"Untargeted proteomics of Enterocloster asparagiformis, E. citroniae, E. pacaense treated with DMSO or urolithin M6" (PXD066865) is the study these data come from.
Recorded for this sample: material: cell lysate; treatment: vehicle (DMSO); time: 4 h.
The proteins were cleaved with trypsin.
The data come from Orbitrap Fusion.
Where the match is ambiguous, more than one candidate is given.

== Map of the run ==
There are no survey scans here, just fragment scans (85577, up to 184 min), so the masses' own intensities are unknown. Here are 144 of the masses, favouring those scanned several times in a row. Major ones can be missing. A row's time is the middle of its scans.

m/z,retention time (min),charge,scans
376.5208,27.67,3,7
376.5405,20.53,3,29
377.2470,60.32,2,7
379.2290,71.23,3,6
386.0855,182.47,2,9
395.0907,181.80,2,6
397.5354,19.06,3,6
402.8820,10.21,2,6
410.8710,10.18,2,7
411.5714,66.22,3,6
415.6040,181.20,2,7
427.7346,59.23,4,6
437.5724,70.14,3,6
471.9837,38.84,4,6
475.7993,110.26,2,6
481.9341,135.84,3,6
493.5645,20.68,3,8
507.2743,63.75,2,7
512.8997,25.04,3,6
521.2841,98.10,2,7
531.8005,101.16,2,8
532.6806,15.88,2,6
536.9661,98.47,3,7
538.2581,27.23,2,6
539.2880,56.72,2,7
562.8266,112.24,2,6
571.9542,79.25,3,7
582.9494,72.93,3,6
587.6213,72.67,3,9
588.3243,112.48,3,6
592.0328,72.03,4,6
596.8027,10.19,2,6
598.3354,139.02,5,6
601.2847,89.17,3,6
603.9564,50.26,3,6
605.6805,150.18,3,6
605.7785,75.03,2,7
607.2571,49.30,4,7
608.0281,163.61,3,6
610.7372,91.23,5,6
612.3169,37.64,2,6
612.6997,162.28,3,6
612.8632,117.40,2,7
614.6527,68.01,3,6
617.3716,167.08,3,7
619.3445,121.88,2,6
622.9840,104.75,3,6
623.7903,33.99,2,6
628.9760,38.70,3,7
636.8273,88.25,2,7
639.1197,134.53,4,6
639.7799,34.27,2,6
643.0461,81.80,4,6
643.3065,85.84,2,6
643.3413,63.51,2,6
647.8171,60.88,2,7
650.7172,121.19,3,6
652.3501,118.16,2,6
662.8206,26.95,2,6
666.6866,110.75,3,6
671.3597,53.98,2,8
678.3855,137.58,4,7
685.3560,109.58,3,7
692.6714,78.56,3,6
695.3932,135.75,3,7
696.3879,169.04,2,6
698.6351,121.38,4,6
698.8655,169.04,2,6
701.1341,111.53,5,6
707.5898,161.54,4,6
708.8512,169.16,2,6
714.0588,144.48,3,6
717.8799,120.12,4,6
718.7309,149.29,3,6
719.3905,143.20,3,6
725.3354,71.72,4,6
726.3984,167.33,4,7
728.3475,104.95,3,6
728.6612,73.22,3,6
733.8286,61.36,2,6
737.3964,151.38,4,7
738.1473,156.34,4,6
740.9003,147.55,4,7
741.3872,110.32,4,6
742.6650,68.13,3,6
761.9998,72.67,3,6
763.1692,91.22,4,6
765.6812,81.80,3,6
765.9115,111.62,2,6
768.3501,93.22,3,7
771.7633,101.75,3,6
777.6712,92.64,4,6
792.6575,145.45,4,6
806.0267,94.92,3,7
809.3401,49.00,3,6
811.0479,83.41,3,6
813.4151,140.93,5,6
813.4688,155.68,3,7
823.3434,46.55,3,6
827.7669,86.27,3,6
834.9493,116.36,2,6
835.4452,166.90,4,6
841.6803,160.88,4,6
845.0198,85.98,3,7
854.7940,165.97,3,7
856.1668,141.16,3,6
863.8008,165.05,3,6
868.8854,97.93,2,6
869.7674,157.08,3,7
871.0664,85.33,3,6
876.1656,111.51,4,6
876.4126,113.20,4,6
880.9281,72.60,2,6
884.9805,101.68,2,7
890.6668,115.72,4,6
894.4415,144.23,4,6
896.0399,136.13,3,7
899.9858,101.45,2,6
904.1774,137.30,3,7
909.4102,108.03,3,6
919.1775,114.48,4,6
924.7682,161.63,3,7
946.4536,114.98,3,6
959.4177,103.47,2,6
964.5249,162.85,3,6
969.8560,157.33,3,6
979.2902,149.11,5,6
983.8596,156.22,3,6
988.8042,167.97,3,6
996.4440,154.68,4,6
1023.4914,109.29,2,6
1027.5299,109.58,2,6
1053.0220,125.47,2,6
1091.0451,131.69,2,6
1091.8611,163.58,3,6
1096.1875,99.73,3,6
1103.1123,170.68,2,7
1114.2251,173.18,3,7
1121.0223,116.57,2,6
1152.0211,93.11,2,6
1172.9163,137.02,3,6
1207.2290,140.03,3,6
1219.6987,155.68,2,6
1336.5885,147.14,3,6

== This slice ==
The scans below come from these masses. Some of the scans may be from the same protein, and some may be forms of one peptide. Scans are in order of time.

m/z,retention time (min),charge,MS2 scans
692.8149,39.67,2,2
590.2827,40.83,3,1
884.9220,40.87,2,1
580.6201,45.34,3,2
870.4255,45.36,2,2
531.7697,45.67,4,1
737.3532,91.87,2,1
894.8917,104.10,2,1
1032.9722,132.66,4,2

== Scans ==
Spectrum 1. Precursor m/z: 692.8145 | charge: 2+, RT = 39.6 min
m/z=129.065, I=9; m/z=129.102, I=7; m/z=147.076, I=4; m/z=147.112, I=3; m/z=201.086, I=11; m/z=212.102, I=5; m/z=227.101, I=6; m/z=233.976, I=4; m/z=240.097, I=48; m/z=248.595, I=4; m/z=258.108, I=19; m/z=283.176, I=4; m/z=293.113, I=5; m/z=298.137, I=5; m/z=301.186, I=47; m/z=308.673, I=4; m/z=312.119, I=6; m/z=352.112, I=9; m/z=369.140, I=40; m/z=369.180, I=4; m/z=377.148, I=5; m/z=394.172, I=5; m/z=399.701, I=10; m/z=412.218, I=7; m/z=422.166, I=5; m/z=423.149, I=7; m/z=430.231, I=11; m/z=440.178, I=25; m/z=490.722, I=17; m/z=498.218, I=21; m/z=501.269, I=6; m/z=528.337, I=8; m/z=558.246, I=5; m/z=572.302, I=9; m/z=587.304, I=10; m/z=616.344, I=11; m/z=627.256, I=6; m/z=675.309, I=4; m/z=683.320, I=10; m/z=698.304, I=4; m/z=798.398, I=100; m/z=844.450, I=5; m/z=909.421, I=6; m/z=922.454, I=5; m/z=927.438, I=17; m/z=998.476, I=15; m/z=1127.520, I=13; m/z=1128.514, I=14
Best candidate: EQEAEPEAAEPGK
Conf.: 99%
Not ruled out: n/a
From: NDP-sugar pyrophosphorylase family protein (ABID13_005167, A0AA41FHK1, Enterocloster citroniae)
Ion assignments:
129.10  y1-H2O
147.11  y1
201.09  internal-EA
227.10  internal-EP
240.10  b2-H2O
258.11  b2
283.18  y3-H2O
298.14  internal-AEP
301.19  y3
369.14  b3-H2O
399.70  y8++
412.22  y4-H2O
430.23  y4
440.18  b4-H2O
498.22  internal-PEAAE
501.27  y5
572.30  y6
798.40  y8
909.42  y9-H2O
927.44  y9
998.48  y10
1127.52  y11
1128.51  y11 iso1

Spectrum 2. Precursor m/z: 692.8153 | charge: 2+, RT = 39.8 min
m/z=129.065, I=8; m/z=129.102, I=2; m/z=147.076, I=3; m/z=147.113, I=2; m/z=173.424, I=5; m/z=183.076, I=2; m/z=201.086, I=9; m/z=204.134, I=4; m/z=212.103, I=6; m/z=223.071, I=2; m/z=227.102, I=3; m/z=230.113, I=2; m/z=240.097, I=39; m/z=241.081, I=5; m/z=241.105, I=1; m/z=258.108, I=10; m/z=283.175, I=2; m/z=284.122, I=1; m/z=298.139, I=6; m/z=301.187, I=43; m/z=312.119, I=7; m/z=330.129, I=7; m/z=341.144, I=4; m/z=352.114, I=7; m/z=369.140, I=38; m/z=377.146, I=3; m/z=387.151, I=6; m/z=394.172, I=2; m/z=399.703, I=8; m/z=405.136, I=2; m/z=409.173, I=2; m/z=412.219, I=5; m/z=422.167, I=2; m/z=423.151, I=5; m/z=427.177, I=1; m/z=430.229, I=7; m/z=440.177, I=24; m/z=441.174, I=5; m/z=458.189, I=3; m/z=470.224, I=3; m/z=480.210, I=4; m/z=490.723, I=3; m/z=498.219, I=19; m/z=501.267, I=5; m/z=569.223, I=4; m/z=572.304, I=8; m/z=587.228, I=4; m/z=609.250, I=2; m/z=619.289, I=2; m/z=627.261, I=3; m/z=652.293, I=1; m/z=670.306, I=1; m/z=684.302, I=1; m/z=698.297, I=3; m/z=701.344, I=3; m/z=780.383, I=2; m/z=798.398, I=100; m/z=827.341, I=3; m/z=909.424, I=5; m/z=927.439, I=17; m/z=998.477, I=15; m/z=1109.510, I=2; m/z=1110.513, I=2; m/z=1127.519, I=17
The same precursor as scan 1 and at about the same time. Shared peaks include that scan's y4, y5, y6, y8, y8++, y9, y10 and y11.
Best candidate: EQEAEPEAAEPGK
Conf.: 99%
Not ruled out: n/a
From: NDP-sugar pyrophosphorylase family protein (ABID13_005167, A0AA41FHK1, Enterocloster citroniae)
Ion assignments:
129.10  y1-H2O
147.11  y1
183.08  internal-EA-H2O
201.09  internal-EA
204.13  y2
227.10  internal-EP
230.11  a2
240.10  b2-H2O
241.08  b2-NH3
258.11  b2
283.18  y3-H2O
284.12  internal-EPG
298.14  internal-AEP
301.19  y3
312.12  internal-EAE-H2O
330.13  internal-EAE
369.14  b3-H2O
387.15  b3
399.70  y8++
412.22  y4-H2O
430.23  y4
440.18  b4-H2O
458.19  b4
498.22  internal-PEAAE
501.27  y5
569.22  b5-H2O
572.30  y6
587.23  b5
619.29  y12-H2O++
684.30  p-NH3++
701.34  y7
780.38  y8-H2O
798.40  y8
909.42  y9-H2O
927.44  y9
998.48  y10
1109.51  y11-H2O
1127.52  y11

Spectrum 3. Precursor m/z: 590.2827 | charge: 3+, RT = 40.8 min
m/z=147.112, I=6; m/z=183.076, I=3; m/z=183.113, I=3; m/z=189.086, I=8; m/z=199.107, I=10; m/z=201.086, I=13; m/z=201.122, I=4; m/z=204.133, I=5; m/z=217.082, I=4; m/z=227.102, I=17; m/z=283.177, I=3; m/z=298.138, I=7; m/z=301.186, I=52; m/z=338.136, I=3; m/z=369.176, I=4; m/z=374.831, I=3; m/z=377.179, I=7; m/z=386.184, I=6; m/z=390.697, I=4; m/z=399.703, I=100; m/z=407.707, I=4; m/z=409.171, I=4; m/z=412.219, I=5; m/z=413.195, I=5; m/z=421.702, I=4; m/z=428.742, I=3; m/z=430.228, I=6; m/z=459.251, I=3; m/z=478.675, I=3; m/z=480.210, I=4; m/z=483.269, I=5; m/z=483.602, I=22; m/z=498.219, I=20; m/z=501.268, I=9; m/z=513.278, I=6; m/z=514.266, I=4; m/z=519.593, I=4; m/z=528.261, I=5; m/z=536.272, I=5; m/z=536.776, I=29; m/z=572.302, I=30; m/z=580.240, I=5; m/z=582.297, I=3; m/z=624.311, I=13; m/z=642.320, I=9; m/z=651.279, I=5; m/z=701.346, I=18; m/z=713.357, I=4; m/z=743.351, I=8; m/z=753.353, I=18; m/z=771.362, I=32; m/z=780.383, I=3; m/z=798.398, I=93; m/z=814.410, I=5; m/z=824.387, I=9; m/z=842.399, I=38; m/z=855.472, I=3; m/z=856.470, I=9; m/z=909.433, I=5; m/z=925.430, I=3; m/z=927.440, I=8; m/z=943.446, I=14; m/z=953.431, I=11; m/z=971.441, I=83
Compared with scan 2, this peptide measures about 384.21 Da heavier. Shared peaks include scan 2's y3, y4, y5, y6, y7, y8, y8++ and y9. Shifted by that mass: scan 2's b2 to 642.32 (b5 here), b3 to 771.36 (b6 here), b4 to 842.40 (b7 here), b5 to 971.44 (b8 here).
Best candidate: EVREQEAEPEAAEPGK
Conf.: 99%
Not ruled out: n/a
From: NDP-sugar pyrophosphorylase family protein (ABID13_005167, A0AA41FHK1, Enterocloster citroniae)
Ion assignments:
147.11  y1
183.08  internal-EA-H2O
199.11  internal-EP-CO
201.09  internal-EA
201.12  a2
204.13  y2
227.10  internal-EP
283.18  y3-H2O
298.14  internal-AEP
301.19  y3
369.18  internal-PEAA
377.18  b6-H2O++
386.18  b6++
390.70  y8-H2O++
399.70  y8++
412.22  y4-H2O
421.70  b7++
430.23  y4
498.22  internal-PEAAE
501.27  y5
513.28  internal-VREQ
514.27  b4
572.30  y6
624.31  b5-H2O
642.32  b5
701.35  y7
753.35  b6-H2O
771.36  b6
780.38  y8-H2O
798.40  y8
824.39  b7-H2O
842.40  b7
909.43  y9-H2O
927.44  y9
943.45  a8
953.43  b8-H2O
971.44  b8

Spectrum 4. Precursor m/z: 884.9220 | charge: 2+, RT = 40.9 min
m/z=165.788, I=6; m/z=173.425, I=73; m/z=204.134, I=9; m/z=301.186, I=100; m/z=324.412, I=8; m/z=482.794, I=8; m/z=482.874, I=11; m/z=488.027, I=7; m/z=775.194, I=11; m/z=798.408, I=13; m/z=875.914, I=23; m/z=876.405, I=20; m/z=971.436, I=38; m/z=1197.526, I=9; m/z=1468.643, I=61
The same neutral mass as scan 3, in a different charge state and at about the same time. Recurring here: scan 3's b8, y2, y3 and y8.
Best candidate: EVREQEAEPEAAEPGK
Conf.: 90%
Not ruled out: n/a
From: NDP-sugar pyrophosphorylase family protein (ABID13_005167, A0AA41FHK1, Enterocloster citroniae)
Ion assignments:
204.13  y2
301.19  y3
798.41  y8
875.91  p-H2O++
876.41  p-NH3++
971.44  b8
1197.53  b10
1468.64  b13

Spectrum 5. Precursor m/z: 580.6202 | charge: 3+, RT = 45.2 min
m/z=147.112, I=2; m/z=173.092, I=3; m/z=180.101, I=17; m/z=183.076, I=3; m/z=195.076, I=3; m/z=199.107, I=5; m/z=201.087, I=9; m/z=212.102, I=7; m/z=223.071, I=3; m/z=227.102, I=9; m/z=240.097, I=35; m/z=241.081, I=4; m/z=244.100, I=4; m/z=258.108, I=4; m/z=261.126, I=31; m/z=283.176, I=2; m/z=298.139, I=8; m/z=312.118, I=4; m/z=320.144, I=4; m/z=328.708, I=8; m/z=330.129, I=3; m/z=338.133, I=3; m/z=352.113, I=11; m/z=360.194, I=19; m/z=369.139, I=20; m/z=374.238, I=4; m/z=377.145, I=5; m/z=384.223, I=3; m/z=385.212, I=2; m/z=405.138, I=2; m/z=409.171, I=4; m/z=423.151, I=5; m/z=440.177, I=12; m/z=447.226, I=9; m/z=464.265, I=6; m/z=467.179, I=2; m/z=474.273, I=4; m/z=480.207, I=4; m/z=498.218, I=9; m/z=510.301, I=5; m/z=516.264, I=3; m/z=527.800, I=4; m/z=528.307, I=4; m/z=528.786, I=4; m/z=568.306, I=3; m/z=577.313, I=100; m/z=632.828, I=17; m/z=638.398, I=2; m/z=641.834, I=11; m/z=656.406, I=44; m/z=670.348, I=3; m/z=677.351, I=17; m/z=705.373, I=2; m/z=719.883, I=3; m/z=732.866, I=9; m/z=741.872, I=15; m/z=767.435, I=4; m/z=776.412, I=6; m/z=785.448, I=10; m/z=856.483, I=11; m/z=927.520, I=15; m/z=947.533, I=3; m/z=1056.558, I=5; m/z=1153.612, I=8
Relative to scan 2, this peptide measures about 355.22 Da heavier. Recurring here: scan 2's b2 and y1. Shifted by that mass: that scan's y3 to 656.41 (y7 here), y4 to 785.45 (y8 here), y5 to 856.48 (y9 here), y6 to 927.52 (y10 here), y7 to 1056.56 (y11 here).
Best candidate: EQEAEPEAAEPGKGGLK
Conf.: 99%
Not ruled out: n/a
From: NDP-sugar pyrophosphorylase family protein (ABID13_005167, A0AA41FHK1, Enterocloster citroniae)
Ion assignments:
147.11  y1
173.09  internal-EA-CO
183.08  internal-EA-H2O
199.11  internal-EP-CO
201.09  internal-EA
227.10  internal-EP
240.10  b2-H2O
241.08  b2-NH3
258.11  b2
283.18  internal-PGK
298.14  internal-AEP
312.12  internal-EAE-H2O
328.71  y7++
330.13  internal-EAE
369.14  b3-H2O
374.24  y4
384.22  y8-H2O++
440.18  b4-H2O
464.27  y10++
498.22  internal-PEAAE
510.30  internal-PGKGGL
528.79  y11++
568.31  y12-H2O++
577.31  y12++
632.83  y13-H2O++
641.83  y13++
656.41  y7
677.35  y14++
732.87  y15-H2O++
741.87  y15++
767.44  y8-H2O
785.45  y8
856.48  y9
927.52  y10
1056.56  y11
1153.61  y12

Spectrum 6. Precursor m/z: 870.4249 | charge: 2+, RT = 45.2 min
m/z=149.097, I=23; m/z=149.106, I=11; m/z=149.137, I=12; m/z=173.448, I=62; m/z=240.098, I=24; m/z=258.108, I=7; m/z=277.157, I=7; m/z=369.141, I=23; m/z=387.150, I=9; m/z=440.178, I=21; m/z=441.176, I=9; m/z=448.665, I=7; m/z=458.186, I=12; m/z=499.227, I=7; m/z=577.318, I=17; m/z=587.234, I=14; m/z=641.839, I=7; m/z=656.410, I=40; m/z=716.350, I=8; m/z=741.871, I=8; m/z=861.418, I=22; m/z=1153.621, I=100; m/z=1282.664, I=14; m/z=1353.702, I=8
Same neutral mass as scan 5, in a different charge state and at about the same time. Shared peaks include that scan's b2, y7, y12, y12++, y13++ and y15++.
Best candidate: EQEAEPEAAEPGKGGLK
Conf.: 90%
Not ruled out: n/a
From: NDP-sugar pyrophosphorylase family protein (ABID13_005167, A0AA41FHK1, Enterocloster citroniae)
Ion assignments:
240.10  b2-H2O
258.11  b2
369.14  b3-H2O
387.15  b3
440.18  b4-H2O
458.19  b4
577.32  y12++
587.23  b5
641.84  y13++
656.41  y7
741.87  y15++
861.42  p-H2O++
1153.62  y12
1282.66  y13
1353.70  y14

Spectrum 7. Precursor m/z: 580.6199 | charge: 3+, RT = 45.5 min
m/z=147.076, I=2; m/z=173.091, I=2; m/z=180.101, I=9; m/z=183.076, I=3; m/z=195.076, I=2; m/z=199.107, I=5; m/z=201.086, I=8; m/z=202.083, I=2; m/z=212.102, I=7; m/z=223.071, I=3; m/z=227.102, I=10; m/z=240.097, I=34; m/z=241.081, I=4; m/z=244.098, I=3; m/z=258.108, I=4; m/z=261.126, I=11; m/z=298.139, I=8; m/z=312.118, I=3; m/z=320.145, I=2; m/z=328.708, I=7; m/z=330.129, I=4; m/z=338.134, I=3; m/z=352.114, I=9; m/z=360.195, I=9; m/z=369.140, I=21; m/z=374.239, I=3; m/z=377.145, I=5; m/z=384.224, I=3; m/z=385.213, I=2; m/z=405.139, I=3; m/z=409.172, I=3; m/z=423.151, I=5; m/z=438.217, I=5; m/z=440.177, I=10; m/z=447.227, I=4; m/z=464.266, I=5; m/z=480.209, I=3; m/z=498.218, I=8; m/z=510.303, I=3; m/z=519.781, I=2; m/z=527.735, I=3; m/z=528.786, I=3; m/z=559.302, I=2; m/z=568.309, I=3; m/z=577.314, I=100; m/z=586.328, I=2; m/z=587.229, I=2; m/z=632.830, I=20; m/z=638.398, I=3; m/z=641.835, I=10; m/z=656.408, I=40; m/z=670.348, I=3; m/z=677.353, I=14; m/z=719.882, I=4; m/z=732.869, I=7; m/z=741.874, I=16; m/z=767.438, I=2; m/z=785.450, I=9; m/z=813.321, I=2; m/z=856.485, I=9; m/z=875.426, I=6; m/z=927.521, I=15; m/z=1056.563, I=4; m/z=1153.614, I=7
Same precursor as scan 5 and at about the same time. Shared peaks include scan 5's y10++, y11, y11++, y12, y12++, y13++, y14++ and y15++.
Best candidate: EQEAEPEAAEPGKGGLK
Conf.: 99%
Not ruled out: n/a
From: NDP-sugar pyrophosphorylase family protein (ABID13_005167, A0AA41FHK1, Enterocloster citroniae)
Ion assignments:
173.09  internal-EA-CO
183.08  internal-EA-H2O
199.11  internal-EP-CO
201.09  internal-EA
227.10  internal-EP
240.10  b2-H2O
241.08  b2-NH3
258.11  b2
298.14  internal-AEP
312.12  internal-EAE-H2O
328.71  y7++
330.13  internal-EAE
369.14  b3-H2O
374.24  y4
384.22  y8-H2O++
440.18  b4-H2O
464.27  y10++
498.22  internal-PEAAE
510.30  internal-PGKGGL
519.78  y11-H2O++
528.79  y11++
568.31  y12-H2O++
577.31  y12++
587.23  b5
632.83  y13-H2O++
641.84  y13++
656.41  y7
677.35  y14++
732.87  y15-H2O++
741.87  y15++
767.44  y8-H2O
785.45  y8
813.32  b7
856.49  y9
927.52  y10
1056.56  y11
1153.61  y12

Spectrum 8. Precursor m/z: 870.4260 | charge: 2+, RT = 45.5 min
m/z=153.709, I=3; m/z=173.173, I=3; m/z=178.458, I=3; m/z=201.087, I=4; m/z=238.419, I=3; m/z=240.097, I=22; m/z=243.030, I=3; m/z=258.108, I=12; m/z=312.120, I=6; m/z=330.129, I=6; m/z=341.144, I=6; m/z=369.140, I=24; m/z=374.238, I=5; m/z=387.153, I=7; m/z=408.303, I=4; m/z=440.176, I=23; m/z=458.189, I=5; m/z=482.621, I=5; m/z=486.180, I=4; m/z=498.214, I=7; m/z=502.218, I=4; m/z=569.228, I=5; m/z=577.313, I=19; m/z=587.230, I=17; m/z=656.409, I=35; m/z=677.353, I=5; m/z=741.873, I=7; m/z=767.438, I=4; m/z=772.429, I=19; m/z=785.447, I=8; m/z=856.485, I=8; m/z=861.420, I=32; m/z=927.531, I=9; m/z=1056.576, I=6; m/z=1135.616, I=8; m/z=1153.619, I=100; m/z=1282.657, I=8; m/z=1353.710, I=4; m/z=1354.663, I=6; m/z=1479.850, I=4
Same neutral mass as scan 7, at another charge and at about the same time. Recurring here: that scan's y8, y9, y10, y11, y12, y12++, y14++ and y15++.
Best candidate: EQEAEPEAAEPGKGGLK
Conf.: 99%
Not ruled out: n/a
From: NDP-sugar pyrophosphorylase family protein (ABID13_005167, A0AA41FHK1, Enterocloster citroniae)
Ion assignments:
201.09  internal-EA
240.10  b2-H2O
258.11  b2
312.12  internal-EAE-H2O
330.13  internal-EAE
369.14  b3-H2O
374.24  y4
387.15  b3
440.18  b4-H2O
458.19  b4
569.23  b5-H2O
577.31  y12++
587.23  b5
656.41  y7
677.35  y14++
741.87  y15++
767.44  y8-H2O
785.45  y8
856.49  y9
861.42  p-H2O++
927.53  y10
1056.58  y11
1135.62  y12-H2O
1153.62  y12
1282.66  y13
1353.71  y14

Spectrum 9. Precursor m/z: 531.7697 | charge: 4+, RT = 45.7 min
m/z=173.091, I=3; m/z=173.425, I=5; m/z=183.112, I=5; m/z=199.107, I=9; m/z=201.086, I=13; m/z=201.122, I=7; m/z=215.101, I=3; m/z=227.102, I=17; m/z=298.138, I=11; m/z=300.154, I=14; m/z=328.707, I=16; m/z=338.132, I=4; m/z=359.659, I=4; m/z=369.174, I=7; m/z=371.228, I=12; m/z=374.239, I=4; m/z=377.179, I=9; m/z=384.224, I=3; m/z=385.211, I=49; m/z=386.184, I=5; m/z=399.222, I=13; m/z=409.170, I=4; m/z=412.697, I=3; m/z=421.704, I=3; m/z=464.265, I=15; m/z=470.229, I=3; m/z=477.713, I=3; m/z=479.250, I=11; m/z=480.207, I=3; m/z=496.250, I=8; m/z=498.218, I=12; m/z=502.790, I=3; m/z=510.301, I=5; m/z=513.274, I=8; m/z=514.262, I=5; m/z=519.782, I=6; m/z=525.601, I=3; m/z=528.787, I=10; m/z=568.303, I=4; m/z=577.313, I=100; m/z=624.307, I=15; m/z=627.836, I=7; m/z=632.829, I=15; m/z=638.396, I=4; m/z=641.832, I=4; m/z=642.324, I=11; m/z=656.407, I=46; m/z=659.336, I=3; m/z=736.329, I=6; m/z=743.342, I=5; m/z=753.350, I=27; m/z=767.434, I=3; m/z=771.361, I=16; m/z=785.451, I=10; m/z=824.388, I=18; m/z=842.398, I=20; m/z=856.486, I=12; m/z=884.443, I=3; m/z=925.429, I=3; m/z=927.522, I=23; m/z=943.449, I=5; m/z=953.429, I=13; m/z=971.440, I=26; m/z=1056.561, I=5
Against scan 3, the neutral mass is about 355.22 Da heavier. The peaks in common include that scan's b4, b5, b6, b6++, b7, b7++ and b8. Moved by the same mass: scan 3's y3 to 656.41 (y7 here), y4 to 785.45 (y8 here), y5 to 856.49 (y9 here), y6 to 927.52 (y10 here), y7 to 1056.56 (y11 here).
Best candidate: EVREQEAEPEAAEPGKGGLK
Conf.: 99%
Not ruled out: n/a
From: NDP-sugar pyrophosphorylase family protein (ABID13_005167, A0AA41FHK1, Enterocloster citroniae)
Ion assignments:
173.09  internal-EA-CO
199.11  internal-EP-CO
201.09  internal-EA
201.12  a2
227.10  internal-EP
298.14  internal-AEP
328.71  y7++
369.17  internal-PEAA
374.24  y4
377.18  b6-H2O++
384.22  y8-H2O++
385.21  y12+++
386.18  b6++
412.70  b7-H2O++
421.70  b7++
464.27  y10++
477.71  b8-NH3++
496.25  b4-H2O
498.22  internal-PEAAE
510.30  internal-PGKGGL
513.27  internal-VREQ
514.26  b4
519.78  y11-H2O++
528.79  y11++
568.30  y12-H2O++
577.31  y12++
624.31  b5-H2O
632.83  y13-H2O++
641.83  y13++
642.32  b5
656.41  y7
753.35  b6-H2O
767.43  y8-H2O
771.36  b6
785.45  y8
824.39  b7-H2O
842.40  b7
856.49  y9
927.52  y10
943.45  a8
953.43  b8-H2O
971.44  b8
1056.56  y11

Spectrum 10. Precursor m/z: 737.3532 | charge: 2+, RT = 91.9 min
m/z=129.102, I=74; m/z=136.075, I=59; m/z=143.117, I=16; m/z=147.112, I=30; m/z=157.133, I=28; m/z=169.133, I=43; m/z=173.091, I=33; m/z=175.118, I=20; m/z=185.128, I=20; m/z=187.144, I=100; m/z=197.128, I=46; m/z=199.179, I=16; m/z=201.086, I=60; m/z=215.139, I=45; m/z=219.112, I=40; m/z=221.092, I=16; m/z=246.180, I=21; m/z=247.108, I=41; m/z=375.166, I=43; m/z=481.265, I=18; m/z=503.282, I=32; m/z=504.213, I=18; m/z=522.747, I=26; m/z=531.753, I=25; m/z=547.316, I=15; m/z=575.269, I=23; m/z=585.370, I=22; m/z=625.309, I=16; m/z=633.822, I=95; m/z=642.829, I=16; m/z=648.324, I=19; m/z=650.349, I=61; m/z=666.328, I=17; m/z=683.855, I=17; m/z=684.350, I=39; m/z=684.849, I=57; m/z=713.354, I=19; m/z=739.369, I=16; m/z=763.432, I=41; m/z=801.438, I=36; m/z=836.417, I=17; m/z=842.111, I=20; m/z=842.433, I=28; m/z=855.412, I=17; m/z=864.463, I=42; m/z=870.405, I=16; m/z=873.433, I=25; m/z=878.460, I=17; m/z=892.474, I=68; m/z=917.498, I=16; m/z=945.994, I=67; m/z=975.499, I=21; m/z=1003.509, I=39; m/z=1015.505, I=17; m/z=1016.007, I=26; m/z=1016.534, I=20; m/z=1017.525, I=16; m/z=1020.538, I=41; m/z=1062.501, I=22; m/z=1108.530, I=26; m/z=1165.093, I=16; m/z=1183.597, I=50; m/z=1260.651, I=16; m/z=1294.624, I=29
Best candidate: (ac)-M(ox)TYQELFEQVK
Conf.: 95%
Not ruled out: n/a
From: SCP-2 sterol transfer family protein (CLOSTASPAR_05414, C0D816, [Clostridium] asparagiforme)
Ion assignments:
129.10  y1-H2O
136.08  imm. Y
147.11  y1
246.18  y2
503.28  y4
633.82  y10-H2O++
642.83  y10++
650.35  y5
763.43  y6
892.47  y7
1003.51  y8-NH3
1020.54  y8
1183.60  y9

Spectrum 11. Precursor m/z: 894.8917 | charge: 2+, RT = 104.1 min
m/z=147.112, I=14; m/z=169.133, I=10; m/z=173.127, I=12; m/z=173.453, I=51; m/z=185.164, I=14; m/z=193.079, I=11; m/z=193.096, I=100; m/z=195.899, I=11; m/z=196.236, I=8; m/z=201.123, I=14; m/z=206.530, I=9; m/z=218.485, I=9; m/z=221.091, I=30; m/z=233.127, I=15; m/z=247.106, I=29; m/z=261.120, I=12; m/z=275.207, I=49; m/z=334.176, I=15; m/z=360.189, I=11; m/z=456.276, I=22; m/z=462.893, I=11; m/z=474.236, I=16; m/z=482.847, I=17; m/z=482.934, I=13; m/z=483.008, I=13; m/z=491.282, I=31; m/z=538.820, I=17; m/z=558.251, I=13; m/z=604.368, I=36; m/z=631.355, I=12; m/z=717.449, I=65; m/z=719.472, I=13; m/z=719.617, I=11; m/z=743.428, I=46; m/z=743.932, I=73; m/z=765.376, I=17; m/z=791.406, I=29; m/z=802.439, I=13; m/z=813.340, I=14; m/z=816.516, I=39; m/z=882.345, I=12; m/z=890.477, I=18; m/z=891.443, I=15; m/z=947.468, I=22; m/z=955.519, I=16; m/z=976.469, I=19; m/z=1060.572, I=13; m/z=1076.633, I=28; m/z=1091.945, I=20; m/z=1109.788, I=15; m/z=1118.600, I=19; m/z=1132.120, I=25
Best candidate: none found

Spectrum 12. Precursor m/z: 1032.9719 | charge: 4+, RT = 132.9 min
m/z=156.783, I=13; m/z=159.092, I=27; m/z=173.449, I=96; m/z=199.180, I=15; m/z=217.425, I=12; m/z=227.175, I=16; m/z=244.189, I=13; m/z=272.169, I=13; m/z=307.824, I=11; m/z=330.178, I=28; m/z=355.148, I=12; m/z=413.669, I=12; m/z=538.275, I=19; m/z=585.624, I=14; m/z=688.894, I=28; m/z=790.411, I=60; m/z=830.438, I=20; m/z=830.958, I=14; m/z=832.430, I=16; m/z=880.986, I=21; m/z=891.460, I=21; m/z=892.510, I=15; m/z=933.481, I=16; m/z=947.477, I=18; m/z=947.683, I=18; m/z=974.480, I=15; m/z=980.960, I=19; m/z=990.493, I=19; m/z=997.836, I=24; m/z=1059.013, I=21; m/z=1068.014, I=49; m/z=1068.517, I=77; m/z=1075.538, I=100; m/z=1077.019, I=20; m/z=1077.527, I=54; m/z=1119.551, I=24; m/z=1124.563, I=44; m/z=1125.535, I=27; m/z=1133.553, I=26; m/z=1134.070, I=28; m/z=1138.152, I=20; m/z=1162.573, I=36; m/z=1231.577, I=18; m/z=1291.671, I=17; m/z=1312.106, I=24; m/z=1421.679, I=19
Best candidate: no confident match

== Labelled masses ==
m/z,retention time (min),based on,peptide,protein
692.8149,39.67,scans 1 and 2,EQEAEPEAAEPGK,NDP-sugar pyrophosphorylase family protein (A0AA41FHK1)
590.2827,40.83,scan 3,EVREQEAEPEAAEPGK,NDP-sugar pyrophosphorylase family protein (A0AA41FHK1)
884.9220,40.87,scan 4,EVREQEAEPEAAEPGK,NDP-sugar pyrophosphorylase family protein (A0AA41FHK1)
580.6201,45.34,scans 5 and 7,EQEAEPEAAEPGKGGLK,NDP-sugar pyrophosphorylase family protein (A0AA41FHK1)
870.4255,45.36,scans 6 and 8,EQEAEPEAAEPGKGGLK,NDP-sugar pyrophosphorylase family protein (A0AA41FHK1)
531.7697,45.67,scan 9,EVREQEAEPEAAEPGKGGLK,NDP-sugar pyrophosphorylase family protein (A0AA41FHK1)
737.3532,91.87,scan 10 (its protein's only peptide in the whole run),(ac)-M(ox)TYQELFEQVK,SCP-2 sterol transfer family protein (C0D816) (rests on one peptide)
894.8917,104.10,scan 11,unknown,-
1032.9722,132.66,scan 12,unknown,-

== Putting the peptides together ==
- Scans 1, 2, 3, 4, 5, 6, 7, 8 and 9: 4 peptides of NDP-sugar pyrophosphorylase family protein (ABID13_005167, A0AA41FHK1, Enterocloster citroniae). These scans cover residues 223-242 of its 245 residues.